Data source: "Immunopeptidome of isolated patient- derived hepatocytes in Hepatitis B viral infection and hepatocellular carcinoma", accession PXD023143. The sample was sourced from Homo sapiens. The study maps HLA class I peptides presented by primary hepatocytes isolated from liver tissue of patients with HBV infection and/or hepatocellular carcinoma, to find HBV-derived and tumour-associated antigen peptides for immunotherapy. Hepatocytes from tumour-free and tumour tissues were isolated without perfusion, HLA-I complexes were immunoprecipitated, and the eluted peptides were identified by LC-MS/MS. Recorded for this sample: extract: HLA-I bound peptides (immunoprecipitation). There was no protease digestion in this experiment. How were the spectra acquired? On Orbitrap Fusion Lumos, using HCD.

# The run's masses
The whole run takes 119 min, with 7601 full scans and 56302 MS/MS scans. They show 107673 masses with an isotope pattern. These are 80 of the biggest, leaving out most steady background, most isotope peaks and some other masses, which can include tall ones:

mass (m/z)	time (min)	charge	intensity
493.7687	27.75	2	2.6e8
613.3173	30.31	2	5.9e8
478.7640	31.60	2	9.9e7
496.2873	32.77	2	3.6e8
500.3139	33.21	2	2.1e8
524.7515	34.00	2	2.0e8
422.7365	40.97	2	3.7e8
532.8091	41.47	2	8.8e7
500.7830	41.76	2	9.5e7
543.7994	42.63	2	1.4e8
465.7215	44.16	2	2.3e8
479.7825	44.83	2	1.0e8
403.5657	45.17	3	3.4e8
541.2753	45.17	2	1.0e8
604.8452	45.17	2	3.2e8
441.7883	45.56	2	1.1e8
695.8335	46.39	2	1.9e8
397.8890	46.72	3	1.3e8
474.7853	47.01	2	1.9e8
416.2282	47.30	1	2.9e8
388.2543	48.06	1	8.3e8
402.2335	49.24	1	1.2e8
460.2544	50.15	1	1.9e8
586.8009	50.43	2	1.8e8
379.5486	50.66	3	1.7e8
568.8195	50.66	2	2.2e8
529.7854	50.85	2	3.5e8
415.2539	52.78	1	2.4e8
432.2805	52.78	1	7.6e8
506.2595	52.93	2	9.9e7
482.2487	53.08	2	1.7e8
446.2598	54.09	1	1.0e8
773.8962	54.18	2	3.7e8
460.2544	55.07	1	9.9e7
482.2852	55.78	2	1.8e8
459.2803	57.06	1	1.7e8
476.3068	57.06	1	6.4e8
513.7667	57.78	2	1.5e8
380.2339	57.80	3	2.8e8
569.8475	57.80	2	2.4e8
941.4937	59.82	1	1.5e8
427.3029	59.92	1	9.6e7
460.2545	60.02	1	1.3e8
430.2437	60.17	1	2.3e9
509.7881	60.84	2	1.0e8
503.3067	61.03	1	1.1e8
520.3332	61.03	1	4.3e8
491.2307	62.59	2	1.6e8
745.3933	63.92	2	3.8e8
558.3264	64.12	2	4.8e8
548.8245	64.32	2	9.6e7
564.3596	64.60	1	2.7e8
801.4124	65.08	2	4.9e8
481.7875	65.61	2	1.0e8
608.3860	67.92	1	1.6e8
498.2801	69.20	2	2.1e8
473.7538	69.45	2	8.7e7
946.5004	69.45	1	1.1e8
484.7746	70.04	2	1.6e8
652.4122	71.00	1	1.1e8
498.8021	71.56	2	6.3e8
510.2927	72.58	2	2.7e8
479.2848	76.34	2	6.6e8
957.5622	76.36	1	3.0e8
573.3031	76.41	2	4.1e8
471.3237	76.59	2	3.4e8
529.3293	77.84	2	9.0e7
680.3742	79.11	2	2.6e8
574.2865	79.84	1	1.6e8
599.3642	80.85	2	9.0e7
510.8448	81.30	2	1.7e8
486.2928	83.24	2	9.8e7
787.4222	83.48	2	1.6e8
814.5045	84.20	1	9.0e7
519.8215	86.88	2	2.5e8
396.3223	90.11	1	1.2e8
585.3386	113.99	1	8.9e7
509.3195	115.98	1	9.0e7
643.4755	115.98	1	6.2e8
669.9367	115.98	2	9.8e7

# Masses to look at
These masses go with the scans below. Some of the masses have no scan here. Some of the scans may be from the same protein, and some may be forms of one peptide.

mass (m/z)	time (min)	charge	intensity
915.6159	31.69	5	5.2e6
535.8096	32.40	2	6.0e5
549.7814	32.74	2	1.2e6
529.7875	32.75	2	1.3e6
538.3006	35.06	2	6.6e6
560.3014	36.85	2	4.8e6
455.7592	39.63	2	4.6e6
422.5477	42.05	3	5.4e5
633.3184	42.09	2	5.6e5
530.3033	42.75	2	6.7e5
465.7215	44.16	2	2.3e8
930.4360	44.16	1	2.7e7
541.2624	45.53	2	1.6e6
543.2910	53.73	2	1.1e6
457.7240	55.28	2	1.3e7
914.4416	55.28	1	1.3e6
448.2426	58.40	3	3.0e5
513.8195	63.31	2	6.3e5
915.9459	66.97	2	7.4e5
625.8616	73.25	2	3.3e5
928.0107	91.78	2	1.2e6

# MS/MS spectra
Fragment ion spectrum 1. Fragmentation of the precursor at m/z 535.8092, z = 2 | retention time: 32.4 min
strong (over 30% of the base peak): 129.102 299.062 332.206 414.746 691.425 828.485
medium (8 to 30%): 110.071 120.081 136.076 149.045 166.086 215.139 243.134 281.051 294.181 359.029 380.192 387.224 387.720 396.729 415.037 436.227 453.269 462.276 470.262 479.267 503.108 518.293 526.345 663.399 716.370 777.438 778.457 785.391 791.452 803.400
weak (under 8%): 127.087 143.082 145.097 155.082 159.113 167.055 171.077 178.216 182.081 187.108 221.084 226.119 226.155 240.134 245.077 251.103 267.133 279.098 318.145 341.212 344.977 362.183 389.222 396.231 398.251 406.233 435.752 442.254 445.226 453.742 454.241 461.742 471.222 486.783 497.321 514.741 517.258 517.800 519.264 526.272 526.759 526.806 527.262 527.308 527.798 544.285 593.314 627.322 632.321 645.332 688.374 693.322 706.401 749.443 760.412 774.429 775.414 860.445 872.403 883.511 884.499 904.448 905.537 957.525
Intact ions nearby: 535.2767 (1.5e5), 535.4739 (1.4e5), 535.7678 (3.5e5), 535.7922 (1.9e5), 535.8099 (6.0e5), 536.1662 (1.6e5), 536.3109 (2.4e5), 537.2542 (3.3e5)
Fragment ions: 110.071 = imm H, 120.081 = imm F, 166.086 = y1, 215.139 = a2, 243.134 = b2, 294.181 = y2, 362.183 = b3-H2O, 380.192 = b3, 389.222 = b7^2, 398.251 = GRIA internal, 406.233 = y7-NH3^2, 414.746 = y7^2, 453.269 = b8^2, 470.262 = y8-H2O^2, 479.267 = y8^2, 526.806 = p-H2O^2, 527.308 = p-H2O^2+i, 593.314 = b5, 691.425 = y6, 706.401 = b6, 749.443 = a7, 760.412 = b7-NH3, 777.438 = b7, 828.485 = y7, 905.537 = b8, 957.525 = y8
Possible sequences:
#1 LEHGRIAKF (0.99)

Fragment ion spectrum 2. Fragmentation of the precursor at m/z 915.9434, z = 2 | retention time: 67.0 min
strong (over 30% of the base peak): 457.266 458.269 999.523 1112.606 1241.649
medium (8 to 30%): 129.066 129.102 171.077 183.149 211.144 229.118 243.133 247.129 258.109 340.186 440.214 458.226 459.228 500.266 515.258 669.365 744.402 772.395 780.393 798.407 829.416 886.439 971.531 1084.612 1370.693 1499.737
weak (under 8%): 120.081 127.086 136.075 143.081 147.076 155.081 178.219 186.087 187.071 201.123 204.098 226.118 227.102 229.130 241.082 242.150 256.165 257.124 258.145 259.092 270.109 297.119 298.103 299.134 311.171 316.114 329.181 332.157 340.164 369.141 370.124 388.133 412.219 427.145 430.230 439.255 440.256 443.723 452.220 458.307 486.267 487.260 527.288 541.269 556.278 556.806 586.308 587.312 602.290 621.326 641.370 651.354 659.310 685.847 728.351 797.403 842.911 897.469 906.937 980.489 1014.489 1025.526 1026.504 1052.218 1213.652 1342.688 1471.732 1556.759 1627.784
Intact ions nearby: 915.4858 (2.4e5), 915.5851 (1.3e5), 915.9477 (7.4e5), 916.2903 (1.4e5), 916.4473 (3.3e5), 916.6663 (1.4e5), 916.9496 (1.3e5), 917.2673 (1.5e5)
Fragment ions: 129.066 = y2-H2O, 147.076 = y2, 186.087 = y3-H2O, 204.098 = y3, 257.124 = y4-H2O, 258.109 = EGA internal, 258.145 = SGL internal, 298.103 = EEG-H2O internal, 316.114 = EEG internal, 329.181 = ASGL internal, 332.157 = y5, 370.124 = EEE-H2O internal, 388.133 = EEE internal, 443.723 = b10^2, 487.260 = a5, 500.266 = b11^2, 515.258 = b5, 556.806 = b12^2, 602.290 = b6, 621.326 = b13^2, 659.310 = b7, 685.847 = b14^2, 744.402 = a8, 772.395 = b8, 829.416 = b9, 842.911 = b18^2, 886.439 = b10, 906.937 = p-H2O^2, 971.531 = a11, 999.523 = b11, 1084.612 = a12, 1112.606 = b12, 1213.652 = a13, 1241.649 = b13, 1342.688 = a14, 1370.693 = b14, 1471.732 = a15, 1499.737 = b15, 1556.759 = b16, 1627.784 = b17
Possible sequences:
#1 RESAASGLGGLLEEEGAGAG (0.99)

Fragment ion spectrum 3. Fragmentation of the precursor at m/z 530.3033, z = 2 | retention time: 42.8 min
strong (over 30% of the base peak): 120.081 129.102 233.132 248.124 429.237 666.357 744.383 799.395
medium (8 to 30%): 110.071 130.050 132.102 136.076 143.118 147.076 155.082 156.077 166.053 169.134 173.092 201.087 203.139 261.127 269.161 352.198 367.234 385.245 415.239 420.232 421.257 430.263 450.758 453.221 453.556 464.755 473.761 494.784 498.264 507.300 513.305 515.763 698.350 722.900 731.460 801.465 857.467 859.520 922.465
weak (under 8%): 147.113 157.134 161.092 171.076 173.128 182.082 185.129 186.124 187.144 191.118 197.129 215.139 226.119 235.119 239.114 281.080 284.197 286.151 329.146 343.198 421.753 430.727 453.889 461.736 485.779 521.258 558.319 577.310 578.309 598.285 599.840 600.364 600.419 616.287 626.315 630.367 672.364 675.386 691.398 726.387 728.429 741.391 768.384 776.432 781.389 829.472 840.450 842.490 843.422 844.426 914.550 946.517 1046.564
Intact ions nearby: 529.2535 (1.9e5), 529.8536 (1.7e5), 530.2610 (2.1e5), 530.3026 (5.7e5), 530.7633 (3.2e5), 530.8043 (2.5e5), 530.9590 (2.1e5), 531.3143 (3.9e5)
Fragment ions: 132.102 = y1, 173.092 = a2, 185.129 = y2-H2O, 201.087 = b2, 203.139 = y2, 329.146 = b3, 420.232 = b7-H2O^2, 421.753 = y7-NH3^2, 429.237 = b7^2, 430.263 = y7^2, 464.755 = b8^2, 485.779 = y8-H2O^2, 494.784 = y8^2, 600.419 = y5, 616.287 = b5, 731.460 = y6, 744.383 = b6, 829.472 = a7, 842.490 = y7-NH3, 857.467 = b7, 859.520 = y7
Possible sequences:
#1 AEQMRKIAL (0.99)

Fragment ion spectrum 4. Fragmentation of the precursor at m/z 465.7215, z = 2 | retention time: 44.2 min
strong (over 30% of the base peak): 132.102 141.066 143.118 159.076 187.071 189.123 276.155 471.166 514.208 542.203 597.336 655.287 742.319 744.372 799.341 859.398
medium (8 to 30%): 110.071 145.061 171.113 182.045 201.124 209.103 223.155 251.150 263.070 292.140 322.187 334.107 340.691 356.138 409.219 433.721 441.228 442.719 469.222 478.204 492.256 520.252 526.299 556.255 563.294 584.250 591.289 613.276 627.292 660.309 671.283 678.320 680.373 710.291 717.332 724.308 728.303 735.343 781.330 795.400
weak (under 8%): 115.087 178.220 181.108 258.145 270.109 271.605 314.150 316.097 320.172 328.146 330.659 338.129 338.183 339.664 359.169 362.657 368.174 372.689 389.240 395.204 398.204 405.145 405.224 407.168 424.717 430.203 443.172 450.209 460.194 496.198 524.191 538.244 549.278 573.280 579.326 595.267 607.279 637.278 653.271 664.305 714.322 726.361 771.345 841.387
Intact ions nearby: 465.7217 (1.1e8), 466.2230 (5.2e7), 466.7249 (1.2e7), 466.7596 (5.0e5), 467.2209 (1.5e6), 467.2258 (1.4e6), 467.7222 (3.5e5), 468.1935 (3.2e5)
Fragment ions: 110.071 = imm H, 132.102 = y1, 145.061 = SG internal, 159.076 = a2, 171.113 = y2-H2O, 181.108 = AH-CO internal, 187.071 = b2, 189.123 = y2, 201.124 = IS internal, 209.103 = AH internal, 223.155 = HI-CO internal, 251.150 = HI internal, 258.145 = y3-H2O, 263.070 = DM[+15.9949] internal, 270.109 = b3-CH4SO, 271.605 = b5^2, 276.155 = y3, 316.097 = b3-H2O, 320.172 = HIS-H2O internal, 322.187 = AHI internal, 328.146 = b6^2, 334.107 = b3, 338.183 = HIS internal, 340.691 = y7-CH4SO^2, 356.138 = M[+15.9949]AH internal, 362.657 = b7-H2O^2, 372.689 = y7^2, 389.240 = y4, 395.204 = HISG internal, 398.204 = y8-CH4SO^2, 405.145 = b4, 409.219 = AHIS internal, 430.203 = y8^2, 433.721 = p-CH4SO^2, 469.222 = M[+15.9949]AHI internal, 471.166 = DM[+15.9949]AH internal, 478.204 = b5-CH4SO, 514.208 = a5, 524.191 = b5-H2O, 526.299 = y5, 542.203 = b5, 579.326 = y6-H2O, 591.289 = b6-CH4SO, 597.336 = y6, 627.292 = a6, 637.278 = b6-H2O, 655.287 = b6, 678.320 = b7-CH4SO, 680.373 = y7-CH4SO, 714.322 = a7, 724.308 = b7-H2O, 726.361 = y7-H2O, 735.343 = b8-CH4SO, 742.319 = b7, 744.372 = y7, 771.345 = a8, 781.330 = b8-H2O, 795.400 = y8-CH4SO, 799.341 = b8, 841.387 = y8-H2O, 859.398 = y8
Possible sequences:
#1 ADM[+15.9949]AHISGL (0.99)

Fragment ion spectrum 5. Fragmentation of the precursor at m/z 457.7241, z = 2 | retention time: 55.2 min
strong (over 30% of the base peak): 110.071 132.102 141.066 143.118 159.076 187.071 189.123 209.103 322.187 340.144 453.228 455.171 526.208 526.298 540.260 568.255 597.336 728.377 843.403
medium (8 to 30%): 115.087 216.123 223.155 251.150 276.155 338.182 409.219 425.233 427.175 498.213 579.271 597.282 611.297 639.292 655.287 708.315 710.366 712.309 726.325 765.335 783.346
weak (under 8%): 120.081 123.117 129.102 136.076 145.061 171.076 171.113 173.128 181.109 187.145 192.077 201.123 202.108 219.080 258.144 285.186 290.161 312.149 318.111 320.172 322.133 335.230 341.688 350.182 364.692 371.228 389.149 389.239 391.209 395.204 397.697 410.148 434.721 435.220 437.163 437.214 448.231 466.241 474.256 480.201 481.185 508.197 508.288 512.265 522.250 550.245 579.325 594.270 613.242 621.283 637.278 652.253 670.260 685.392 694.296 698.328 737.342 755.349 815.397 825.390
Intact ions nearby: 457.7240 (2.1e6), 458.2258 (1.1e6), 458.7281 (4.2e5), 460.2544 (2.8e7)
Compared with scan 4, the neutral mass is about 15.99 Da lighter. Shared peaks include scan 4's b2, y1, y2, y3, y4, y5 and y6. Moved by the same mass: that scan's b3 to 318.111, b4 to 389.149, b5 to 526.208, b6 to 639.292, b7 to 726.325.
Fragment ions: 110.071 = imm H, 132.102 = y1, 145.061 = SG internal, 159.076 = a2, 171.113 = y2-H2O, 173.128 = IS-CO internal, 181.109 = AH-CO internal, 187.071 = b2, 189.123 = y2, 201.123 = IS internal, 209.103 = AH internal, 223.155 = HI-CO internal, 251.150 = HI internal, 258.144 = y3-H2O, 276.155 = y3, 318.111 = b3, 320.172 = HIS-H2O internal, 322.187 = AHI internal, 338.182 = HIS internal, 340.144 = MAH internal, 364.692 = y7^2, 371.228 = y4-H2O, 389.149 = b4, 389.239 = y4, 395.204 = HISG internal, 409.219 = AHIS internal, 453.228 = MAHI internal, 455.171 = DMAH internal, 498.213 = a5, 508.197 = b5-H2O, 508.288 = y5-H2O, 526.208 = b5, 526.298 = y5, 579.325 = y6-H2O, 597.336 = y6, 611.297 = a6, 621.283 = b6-H2O, 639.292 = b6, 698.328 = a7, 708.315 = b7-H2O, 710.366 = y7-H2O, 726.325 = b7, 728.377 = y7, 755.349 = a8, 765.335 = b8-H2O, 783.346 = b8, 825.390 = y8-H2O, 843.403 = y8
Possible sequences:
#1 ADMAHISGL (0.99)

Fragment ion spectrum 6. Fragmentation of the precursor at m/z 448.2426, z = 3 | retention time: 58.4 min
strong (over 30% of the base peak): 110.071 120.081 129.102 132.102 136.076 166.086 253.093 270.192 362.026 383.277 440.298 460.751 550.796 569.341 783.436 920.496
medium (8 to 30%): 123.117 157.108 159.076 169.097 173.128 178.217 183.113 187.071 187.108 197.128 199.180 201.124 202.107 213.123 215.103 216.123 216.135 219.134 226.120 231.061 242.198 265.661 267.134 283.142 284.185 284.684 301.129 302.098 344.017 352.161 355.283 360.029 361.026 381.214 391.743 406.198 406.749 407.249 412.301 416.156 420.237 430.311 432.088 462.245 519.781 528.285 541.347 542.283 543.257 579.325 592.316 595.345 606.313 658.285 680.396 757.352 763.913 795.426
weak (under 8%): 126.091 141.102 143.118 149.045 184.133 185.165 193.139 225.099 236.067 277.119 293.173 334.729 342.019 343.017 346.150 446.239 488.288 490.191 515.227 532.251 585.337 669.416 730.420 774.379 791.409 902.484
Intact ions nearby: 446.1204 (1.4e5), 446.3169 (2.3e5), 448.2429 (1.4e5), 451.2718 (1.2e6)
Fragment ions: 110.071 = imm H, 132.102 = y1, 136.076 = imm Y, 159.076 = GE-CO internal, 187.071 = GE internal, 187.108 = VD-CO internal, 215.103 = VD internal, 225.099 = DH-CO internal, 242.198 = a2, 253.093 = DH internal, 270.192 = b2, 301.129 = HY internal, 352.161 = VDH internal, 355.283 = a3, 383.277 = b3, 406.198 = y3-NH3, 412.301 = a4, 416.156 = DHY internal, 440.298 = b4, 460.751 = b8^2, 515.227 = VDHY internal, 541.347 = a5, 542.283 = b9^2, 543.257 = y4-NH3, 569.341 = b5, 606.313 = b10^2, 658.285 = y5-NH3, 757.352 = y6-NH3, 774.379 = y6, 783.436 = b7, 902.484 = b8-H2O, 920.496 = b8
Possible sequences:
#1 RLLGEVDHYQL (0.99)

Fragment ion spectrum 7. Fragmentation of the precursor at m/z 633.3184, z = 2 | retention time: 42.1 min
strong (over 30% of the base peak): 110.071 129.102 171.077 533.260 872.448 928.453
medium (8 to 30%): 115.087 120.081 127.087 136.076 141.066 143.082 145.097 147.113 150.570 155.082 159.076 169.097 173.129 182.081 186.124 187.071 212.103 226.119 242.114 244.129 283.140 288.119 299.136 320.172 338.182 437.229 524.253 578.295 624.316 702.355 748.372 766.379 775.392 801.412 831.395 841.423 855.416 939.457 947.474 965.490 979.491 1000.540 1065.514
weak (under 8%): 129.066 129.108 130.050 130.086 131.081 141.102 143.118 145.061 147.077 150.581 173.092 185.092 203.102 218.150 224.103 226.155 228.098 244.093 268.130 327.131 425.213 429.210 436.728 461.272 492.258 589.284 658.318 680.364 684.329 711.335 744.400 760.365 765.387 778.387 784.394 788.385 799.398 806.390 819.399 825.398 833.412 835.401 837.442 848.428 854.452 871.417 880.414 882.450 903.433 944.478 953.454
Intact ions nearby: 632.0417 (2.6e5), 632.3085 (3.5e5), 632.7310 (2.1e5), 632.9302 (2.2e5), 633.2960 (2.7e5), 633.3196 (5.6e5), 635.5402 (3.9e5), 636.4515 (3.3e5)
Fragment ions: 110.071 = imm H, 120.081 = imm F, 136.076 = imm Y, 173.129 = a2, 182.081 = y1, 320.172 = b3-H2O, 338.182 = b3, 425.213 = b4, 492.258 = b9^2, 524.253 = y9-H2O^2, 533.260 = y9^2, 624.316 = p-H2O^2, 784.394 = y6, 841.423 = y7, 882.450 = b8, 928.453 = y8, 965.490 = b9-H2O, 1065.514 = y9
Possible sequences:
#1 SLHSGRPFTTY (0.99)

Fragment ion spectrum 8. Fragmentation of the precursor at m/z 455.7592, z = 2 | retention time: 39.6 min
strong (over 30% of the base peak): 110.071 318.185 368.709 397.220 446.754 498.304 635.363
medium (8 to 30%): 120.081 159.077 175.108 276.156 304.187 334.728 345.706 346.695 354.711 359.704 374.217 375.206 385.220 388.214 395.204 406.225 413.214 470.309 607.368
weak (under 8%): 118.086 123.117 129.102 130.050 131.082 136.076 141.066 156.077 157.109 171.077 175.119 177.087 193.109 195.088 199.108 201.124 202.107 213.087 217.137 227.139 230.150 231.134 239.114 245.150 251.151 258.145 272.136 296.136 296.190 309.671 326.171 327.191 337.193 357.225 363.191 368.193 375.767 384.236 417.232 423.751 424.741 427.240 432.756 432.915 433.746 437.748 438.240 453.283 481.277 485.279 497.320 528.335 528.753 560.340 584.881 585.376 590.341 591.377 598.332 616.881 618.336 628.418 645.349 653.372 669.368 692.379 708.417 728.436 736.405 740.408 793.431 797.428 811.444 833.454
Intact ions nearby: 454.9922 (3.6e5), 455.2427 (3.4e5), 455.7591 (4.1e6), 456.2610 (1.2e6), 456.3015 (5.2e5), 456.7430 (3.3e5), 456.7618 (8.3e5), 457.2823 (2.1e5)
Fragment ions: 110.071 = imm H, 118.086 = y1, 131.082 = TG-CO internal, 141.066 = TG-H2O internal, 159.077 = TG internal, 175.108 = y2, 239.114 = HT internal, 251.151 = IH internal, 258.145 = y3-H2O, 272.136 = b2, 276.156 = y3, 296.136 = HTG internal, 309.671 = b5-NH3^2, 318.185 = b5^2, 357.225 = a3, 359.704 = b6-H2O^2, 368.193 = b3-NH3, 368.709 = b6^2, 385.220 = b3, 388.214 = b7-H2O^2, 395.204 = y4-H2O, 397.220 = b7^2, 413.214 = y4, 446.754 = p-H2O^2, 470.309 = a4, 481.277 = b4-NH3, 498.304 = b4, 607.368 = a5, 618.336 = b5-NH3, 635.363 = b5, 708.417 = a6, 736.405 = b6, 793.431 = b7
Possible sequences:
#1 RDLIHTGV (0.99)

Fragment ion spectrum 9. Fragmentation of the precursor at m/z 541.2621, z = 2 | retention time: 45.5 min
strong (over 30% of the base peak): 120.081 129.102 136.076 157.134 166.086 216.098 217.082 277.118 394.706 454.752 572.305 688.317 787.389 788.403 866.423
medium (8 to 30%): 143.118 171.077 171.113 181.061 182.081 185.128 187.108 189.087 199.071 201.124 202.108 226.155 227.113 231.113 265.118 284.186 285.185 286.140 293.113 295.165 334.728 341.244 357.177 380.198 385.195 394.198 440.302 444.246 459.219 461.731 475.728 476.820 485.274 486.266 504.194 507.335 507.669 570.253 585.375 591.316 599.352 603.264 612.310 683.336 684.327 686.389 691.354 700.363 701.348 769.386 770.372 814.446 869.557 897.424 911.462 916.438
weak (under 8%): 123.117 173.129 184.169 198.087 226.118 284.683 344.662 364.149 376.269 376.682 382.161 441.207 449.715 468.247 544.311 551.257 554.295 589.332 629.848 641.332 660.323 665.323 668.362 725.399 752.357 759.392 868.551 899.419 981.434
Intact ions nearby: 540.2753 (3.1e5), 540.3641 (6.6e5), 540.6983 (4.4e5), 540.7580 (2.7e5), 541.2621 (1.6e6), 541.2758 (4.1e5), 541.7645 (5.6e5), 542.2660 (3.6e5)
Fragment ions: 120.081 = imm F, 166.086 = y1, 198.087 = b2-H2O, 199.071 = b2-NH3, 216.098 = b2, 277.118 = y2-H2O, 357.177 = DLQ internal, 364.149 = y3-H2O, 382.161 = y3, 385.195 = b7-H2O^2, 394.198 = b7^2, 441.207 = b4-H2O, 449.715 = b8-H2O^2, 459.219 = b4, 485.274 = QKDL internal, 544.311 = a5, 554.295 = b5-H2O, 572.305 = b5, 683.336 = b6-NH3, 700.363 = b6, 769.386 = b7-H2O, 770.372 = b7-NH3, 787.389 = b7, 866.423 = y7, 899.419 = b8-NH3, 916.438 = b8
Possible sequences:
#1 SQKDLQSEF (0.99)

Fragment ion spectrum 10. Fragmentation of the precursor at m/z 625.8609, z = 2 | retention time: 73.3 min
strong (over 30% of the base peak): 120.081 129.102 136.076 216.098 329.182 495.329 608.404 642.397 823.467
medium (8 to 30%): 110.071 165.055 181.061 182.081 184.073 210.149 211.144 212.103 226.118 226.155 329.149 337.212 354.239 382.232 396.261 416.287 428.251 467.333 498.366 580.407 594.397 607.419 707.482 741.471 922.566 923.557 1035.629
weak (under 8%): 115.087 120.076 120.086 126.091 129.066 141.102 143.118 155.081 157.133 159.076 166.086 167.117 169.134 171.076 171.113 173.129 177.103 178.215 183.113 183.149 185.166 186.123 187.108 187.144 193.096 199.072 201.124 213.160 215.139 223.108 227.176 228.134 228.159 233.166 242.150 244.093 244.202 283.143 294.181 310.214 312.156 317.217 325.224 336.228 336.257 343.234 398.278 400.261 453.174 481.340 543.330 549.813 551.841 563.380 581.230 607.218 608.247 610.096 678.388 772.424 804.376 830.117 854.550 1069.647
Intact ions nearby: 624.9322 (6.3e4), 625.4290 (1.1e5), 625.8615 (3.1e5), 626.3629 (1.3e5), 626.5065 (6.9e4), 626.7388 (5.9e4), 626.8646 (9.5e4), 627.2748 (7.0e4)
Fragment ions: 120.081 = imm F, 136.076 = imm Y, 182.081 = y1, 199.072 = b2-NH3, 216.098 = b2, 310.214 = IVP internal, 312.156 = b3-NH3, 325.224 = VPK internal, 329.149 = y2, 329.182 = b3, 396.261 = PKVA internal, 398.278 = KVAV internal, 428.251 = b4, 495.329 = PKVAV internal, 642.397 = PKVAVF internal, 823.467 = y7, 922.566 = b9, 1035.629 = y9, 1069.647 = b10
Possible sequences:
#1 SQIVPKVAVFY (0.98)

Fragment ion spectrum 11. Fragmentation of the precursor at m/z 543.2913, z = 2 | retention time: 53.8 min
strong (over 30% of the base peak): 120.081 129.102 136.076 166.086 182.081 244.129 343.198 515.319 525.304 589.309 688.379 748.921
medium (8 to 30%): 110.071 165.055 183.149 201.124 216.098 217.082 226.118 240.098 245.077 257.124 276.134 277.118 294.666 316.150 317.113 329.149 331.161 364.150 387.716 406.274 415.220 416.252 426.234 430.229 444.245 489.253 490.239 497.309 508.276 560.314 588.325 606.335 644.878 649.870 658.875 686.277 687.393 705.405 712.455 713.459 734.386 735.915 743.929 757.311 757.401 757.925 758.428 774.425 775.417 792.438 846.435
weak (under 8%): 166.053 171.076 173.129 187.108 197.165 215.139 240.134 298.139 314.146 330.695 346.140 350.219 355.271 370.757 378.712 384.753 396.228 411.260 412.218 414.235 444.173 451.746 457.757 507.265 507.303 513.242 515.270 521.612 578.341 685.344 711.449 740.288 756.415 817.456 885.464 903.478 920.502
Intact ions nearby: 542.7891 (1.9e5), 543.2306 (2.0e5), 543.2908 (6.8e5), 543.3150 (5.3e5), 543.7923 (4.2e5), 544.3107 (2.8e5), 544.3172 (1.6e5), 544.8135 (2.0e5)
Fragment ions: 110.071 = imm H, 120.081 = imm F, 166.086 = y1, 240.098 = b2-NH3, 257.124 = b2, 276.134 = y2-H2O, 277.118 = y2-NH3, 294.666 = b5-H2O^2, 350.219 = IHV internal, 364.150 = y3-NH3, 387.716 = b7-H2O^2, 414.235 = VVSQ internal, 451.746 = b8-H2O^2, 489.253 = b4-H2O, 490.239 = b4-NH3, 507.265 = b4, 578.341 = a5, 588.325 = b5-H2O, 589.309 = b5-NH3, 606.335 = b5, 687.393 = b6-H2O, 688.379 = b6-NH3, 705.405 = b6, 774.425 = b7-H2O, 775.417 = b7-NH3, 792.438 = b7, 903.478 = b8-NH3, 920.502 = b8
Possible sequences:
#1 QQIHVVSQF (0.99)

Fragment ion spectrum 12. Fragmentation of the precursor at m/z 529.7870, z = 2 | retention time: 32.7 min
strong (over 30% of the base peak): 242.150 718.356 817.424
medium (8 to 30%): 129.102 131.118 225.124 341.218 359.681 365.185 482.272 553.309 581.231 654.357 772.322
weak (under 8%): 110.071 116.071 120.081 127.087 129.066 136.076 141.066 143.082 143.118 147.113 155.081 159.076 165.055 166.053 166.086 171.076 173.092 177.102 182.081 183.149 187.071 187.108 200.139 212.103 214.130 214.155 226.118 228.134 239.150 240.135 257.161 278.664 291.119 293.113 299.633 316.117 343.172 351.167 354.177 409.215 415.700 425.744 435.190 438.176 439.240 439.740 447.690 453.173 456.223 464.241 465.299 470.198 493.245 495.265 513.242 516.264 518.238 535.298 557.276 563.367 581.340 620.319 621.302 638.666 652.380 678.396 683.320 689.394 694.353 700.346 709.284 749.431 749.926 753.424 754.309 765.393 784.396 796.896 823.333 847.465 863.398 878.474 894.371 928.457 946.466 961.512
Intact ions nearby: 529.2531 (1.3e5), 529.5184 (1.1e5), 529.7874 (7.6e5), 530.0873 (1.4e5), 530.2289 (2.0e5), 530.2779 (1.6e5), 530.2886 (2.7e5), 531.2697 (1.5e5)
Fragment ions: 166.053 = y1, 173.092 = y2-CH4SO, 200.139 = KA internal, 214.155 = a2, 225.124 = b2-NH3, 226.118 = PQ internal, 228.134 = QV internal, 242.150 = b2, 257.161 = QK internal, 341.218 = b3, 351.167 = y6-NH3^2, 354.177 = PQQ internal, 359.681 = y6^2, 365.185 = y3, 409.215 = y7^2, 482.272 = PQQK internal, 493.245 = y4, 553.309 = PQQKA internal, 621.302 = y5, 654.357 = y6-CH4SO, 718.356 = y6, 753.424 = y7-CH4SO, 817.424 = y7, 928.457 = y8-NH3
Possible sequences:
#1 IQVPQQKAM[+15.9949] (0.99)
Probable second peptide in the scan: HDEAQQNAF (2+), giving 166.086 = y1, 453.173 = b4, 581.231 = b5, 823.333 = b7, 894.371 = b8

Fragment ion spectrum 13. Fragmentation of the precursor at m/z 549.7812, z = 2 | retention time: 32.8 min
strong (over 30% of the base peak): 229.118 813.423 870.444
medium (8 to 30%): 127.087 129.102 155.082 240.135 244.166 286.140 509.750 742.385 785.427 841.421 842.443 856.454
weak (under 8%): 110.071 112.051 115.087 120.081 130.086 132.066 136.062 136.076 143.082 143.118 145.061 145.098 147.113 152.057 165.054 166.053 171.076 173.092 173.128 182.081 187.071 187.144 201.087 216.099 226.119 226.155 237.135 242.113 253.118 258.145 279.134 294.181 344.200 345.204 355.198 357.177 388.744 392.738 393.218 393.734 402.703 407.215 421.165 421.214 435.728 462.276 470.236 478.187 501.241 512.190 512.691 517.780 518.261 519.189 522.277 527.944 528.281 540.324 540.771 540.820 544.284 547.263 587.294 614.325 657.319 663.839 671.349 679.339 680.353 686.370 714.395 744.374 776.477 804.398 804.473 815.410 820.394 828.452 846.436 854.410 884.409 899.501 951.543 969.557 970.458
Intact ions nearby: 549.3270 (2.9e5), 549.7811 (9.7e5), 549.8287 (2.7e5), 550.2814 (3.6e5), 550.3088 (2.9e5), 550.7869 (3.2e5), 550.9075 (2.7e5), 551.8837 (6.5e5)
Fragment ions: no ion series assigned
Possible sequences: none found

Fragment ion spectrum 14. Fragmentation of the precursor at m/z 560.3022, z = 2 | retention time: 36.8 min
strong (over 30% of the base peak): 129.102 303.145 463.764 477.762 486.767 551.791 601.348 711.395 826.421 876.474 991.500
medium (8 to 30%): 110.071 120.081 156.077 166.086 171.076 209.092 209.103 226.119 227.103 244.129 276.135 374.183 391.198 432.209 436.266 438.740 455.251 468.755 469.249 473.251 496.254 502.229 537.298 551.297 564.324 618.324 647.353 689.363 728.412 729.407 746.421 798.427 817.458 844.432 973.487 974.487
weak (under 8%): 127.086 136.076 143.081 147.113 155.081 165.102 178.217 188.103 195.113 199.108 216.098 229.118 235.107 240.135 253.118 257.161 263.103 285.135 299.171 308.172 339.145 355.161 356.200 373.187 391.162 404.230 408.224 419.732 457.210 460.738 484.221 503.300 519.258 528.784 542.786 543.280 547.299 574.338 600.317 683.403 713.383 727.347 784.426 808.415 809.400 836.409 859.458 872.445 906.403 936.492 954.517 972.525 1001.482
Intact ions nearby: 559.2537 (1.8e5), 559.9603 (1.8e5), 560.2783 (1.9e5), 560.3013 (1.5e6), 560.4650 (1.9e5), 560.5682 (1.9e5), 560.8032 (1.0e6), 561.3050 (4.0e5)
Fragment ions: 110.071 = imm H, 120.081 = imm F, 166.086 = y1, 209.103 = AH internal, 226.119 = b2-H2O, 227.103 = b2-NH3, 235.107 = DF-CO internal, 244.129 = b2, 257.161 = QK internal, 263.103 = DF internal, 276.135 = FQ internal, 285.135 = y2-H2O, 303.145 = y2, 308.172 = VAH internal, 373.187 = b3-H2O, 374.183 = y3, 391.162 = DFQ internal, 391.198 = b3, 404.230 = FQK internal, 436.266 = KVAH internal, 438.740 = y7^2, 468.755 = b8-H2O^2, 469.249 = b8-NH3^2, 473.251 = y4, 477.762 = b8^2, 496.254 = y8^2, 502.229 = b4-NH3, 503.300 = FQKV internal, 519.258 = b4, 551.297 = p-H2O^2, 551.791 = p-NH3^2, 601.348 = y5, 647.353 = b5, 728.412 = b6-H2O, 729.407 = y6, 746.421 = b6, 817.458 = b7, 876.474 = y7, 954.517 = b8, 973.487 = y8-H2O, 974.487 = y8-H2O+i, 991.500 = y8
Possible sequences:
#1 KDFQKVAHF (0.99)

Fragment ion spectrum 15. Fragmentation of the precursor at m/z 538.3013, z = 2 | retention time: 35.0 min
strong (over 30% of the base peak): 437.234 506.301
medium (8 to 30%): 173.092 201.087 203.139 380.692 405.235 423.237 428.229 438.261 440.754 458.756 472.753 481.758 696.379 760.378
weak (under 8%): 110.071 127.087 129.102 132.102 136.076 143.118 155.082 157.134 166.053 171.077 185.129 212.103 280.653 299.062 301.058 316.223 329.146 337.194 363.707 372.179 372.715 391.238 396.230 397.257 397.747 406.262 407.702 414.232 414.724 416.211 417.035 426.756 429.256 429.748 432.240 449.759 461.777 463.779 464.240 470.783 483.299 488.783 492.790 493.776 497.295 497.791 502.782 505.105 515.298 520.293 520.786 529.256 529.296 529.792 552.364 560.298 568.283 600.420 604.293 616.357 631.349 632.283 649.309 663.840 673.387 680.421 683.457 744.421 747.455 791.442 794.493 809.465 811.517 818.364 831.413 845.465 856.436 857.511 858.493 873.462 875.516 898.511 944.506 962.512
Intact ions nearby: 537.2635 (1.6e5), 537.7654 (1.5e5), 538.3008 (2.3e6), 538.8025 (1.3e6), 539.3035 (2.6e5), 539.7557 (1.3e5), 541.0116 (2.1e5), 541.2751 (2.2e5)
Against scan 3, the neutral mass is about 16.00 Da heavier. The peaks in common include scan 3's b2, b3, y1, y2 and y5. Moved by the same mass, divided by the ion's charge: scan 3's b5 to 632.283, b6 to 760.378, b7 to 873.462, b7^2 to 437.234, b8^2 to 472.753.
Fragment ions: 132.102 = y1, 173.092 = a2, 185.129 = y2-H2O, 201.087 = b2, 203.139 = y2, 316.223 = y3, 329.146 = b3, 372.179 = b6-NH3^2, 380.692 = b6^2, 406.262 = y7-CH4SO^2, 428.229 = b7-H2O^2, 429.748 = y7-NH3^2, 432.240 = M[+15.9949]RK internal, 437.234 = b7^2, 438.261 = y7^2, 464.240 = b8-NH3^2, 470.783 = y8-CH4SO^2, 472.753 = b8^2, 493.776 = y8-H2O^2, 502.782 = y8^2, 506.301 = p-CH4SO^2, 529.296 = p-H2O^2, 529.792 = p-NH3^2, 560.298 = QM[+15.9949]RK internal, 568.283 = b5-CH4SO, 600.420 = y5, 632.283 = b5, 683.457 = y6-CH4SO, 696.379 = b6-CH4SO, 747.455 = y6, 760.378 = b6, 809.465 = b7-CH4SO, 811.517 = y7-CH4SO, 845.465 = a7, 856.436 = b7-NH3, 858.493 = y7-NH3, 873.462 = b7, 875.516 = y7, 944.506 = b8
Possible sequences:
#1 AEQM[+15.9949]RKIAL (0.99)

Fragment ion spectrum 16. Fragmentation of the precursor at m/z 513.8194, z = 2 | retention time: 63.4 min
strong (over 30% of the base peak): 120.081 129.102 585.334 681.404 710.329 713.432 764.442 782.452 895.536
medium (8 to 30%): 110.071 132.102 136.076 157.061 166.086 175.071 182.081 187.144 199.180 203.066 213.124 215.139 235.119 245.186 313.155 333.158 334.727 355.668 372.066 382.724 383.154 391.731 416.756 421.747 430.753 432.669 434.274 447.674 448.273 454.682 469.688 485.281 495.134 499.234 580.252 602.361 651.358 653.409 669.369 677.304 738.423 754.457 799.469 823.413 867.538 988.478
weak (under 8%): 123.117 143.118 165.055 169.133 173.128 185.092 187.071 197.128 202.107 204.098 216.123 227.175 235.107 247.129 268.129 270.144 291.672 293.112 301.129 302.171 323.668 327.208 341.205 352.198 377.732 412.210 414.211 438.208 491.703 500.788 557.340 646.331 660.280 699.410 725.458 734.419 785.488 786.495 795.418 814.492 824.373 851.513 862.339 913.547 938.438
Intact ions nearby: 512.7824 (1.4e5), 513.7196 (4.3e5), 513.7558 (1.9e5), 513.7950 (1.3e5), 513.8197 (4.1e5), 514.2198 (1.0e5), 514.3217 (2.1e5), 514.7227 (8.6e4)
Fragment ions: 132.102 = y1, 227.175 = y2-H2O, 245.186 = y2, 291.672 = b5^2, 341.205 = b6^2, 382.724 = b7-H2O^2, 391.731 = b7^2, 448.273 = b8^2, 485.281 = b4, 653.409 = a6, 681.404 = b6, 754.457 = a7, 764.442 = b7-H2O, 782.452 = b7, 785.488 = y7, 867.538 = a8, 895.536 = b8, 913.547 = y8
Possible sequences:
#1 IQRSPVTLL (0.99)

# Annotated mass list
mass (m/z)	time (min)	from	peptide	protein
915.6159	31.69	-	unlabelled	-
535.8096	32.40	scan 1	LEHGRIAKF	DNMT3A
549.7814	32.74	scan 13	unlabelled	-
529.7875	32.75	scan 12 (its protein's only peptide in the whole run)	IQVPQQKAM[+15.9949]	POLDIP3 (rests on one peptide)
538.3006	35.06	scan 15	AEQM[+15.9949]RKIAL	SQSTM1
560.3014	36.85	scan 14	KDFQKVAHF	SHMT1
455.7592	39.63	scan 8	RDLIHTGV	TNPO3
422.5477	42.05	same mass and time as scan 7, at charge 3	SLHSGRPFTTY	FCN3
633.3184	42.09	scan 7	SLHSGRPFTTY	FCN3
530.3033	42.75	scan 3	AEQMRKIAL	SQSTM1
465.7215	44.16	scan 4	ADM[+15.9949]AHISGL	SHMT1 (or a close relative)
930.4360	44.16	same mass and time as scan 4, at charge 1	ADM[+15.9949]AHISGL	SHMT1 (or a close relative)
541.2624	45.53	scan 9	SQKDLQSEF	TNKS1BP1
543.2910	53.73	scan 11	QQIHVVSQF	VPS39
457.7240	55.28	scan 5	ADMAHISGL	SHMT1 (or a close relative)
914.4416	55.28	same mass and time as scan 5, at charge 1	ADMAHISGL	SHMT1 (or a close relative)
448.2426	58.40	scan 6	RLLGEVDHYQL	FCN3
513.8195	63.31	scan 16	IQRSPVTLL	TNPO3
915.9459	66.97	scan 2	RESAASGLGGLLEEEGAGAG	TNKS1BP1
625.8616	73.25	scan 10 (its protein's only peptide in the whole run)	SQIVPKVAVFY	ATP2C1 (rests on one peptide)
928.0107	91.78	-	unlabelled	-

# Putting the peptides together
- Scans 2 and 9: 2 peptides of 182 kDa tankyrase-1-binding protein (TNKS1BP1, Q9C0C2). These scans cover residues 724-732 and 1471-1490 of its 1729 residues.
- Scans 4, 5 and 14: 2 peptides of Serine hydroxymethyltransferase, cytosolic (SHMT1, P34896). These scans cover residues 227-235 and 416-424 of its 483 residues. 1 of the peptides could also come from a close relative.
- Scans 6 and 7: 2 peptides of Ficolin-3 (FCN3, O75636). These scans cover residues 199-209 and 224-234 of its 299 residues.
- Scans 8 and 16: 2 peptides of Transportin-3 (TNPO3, Q9Y5L0). These scans cover residues 760-768 and 800-807 of its 923 residues.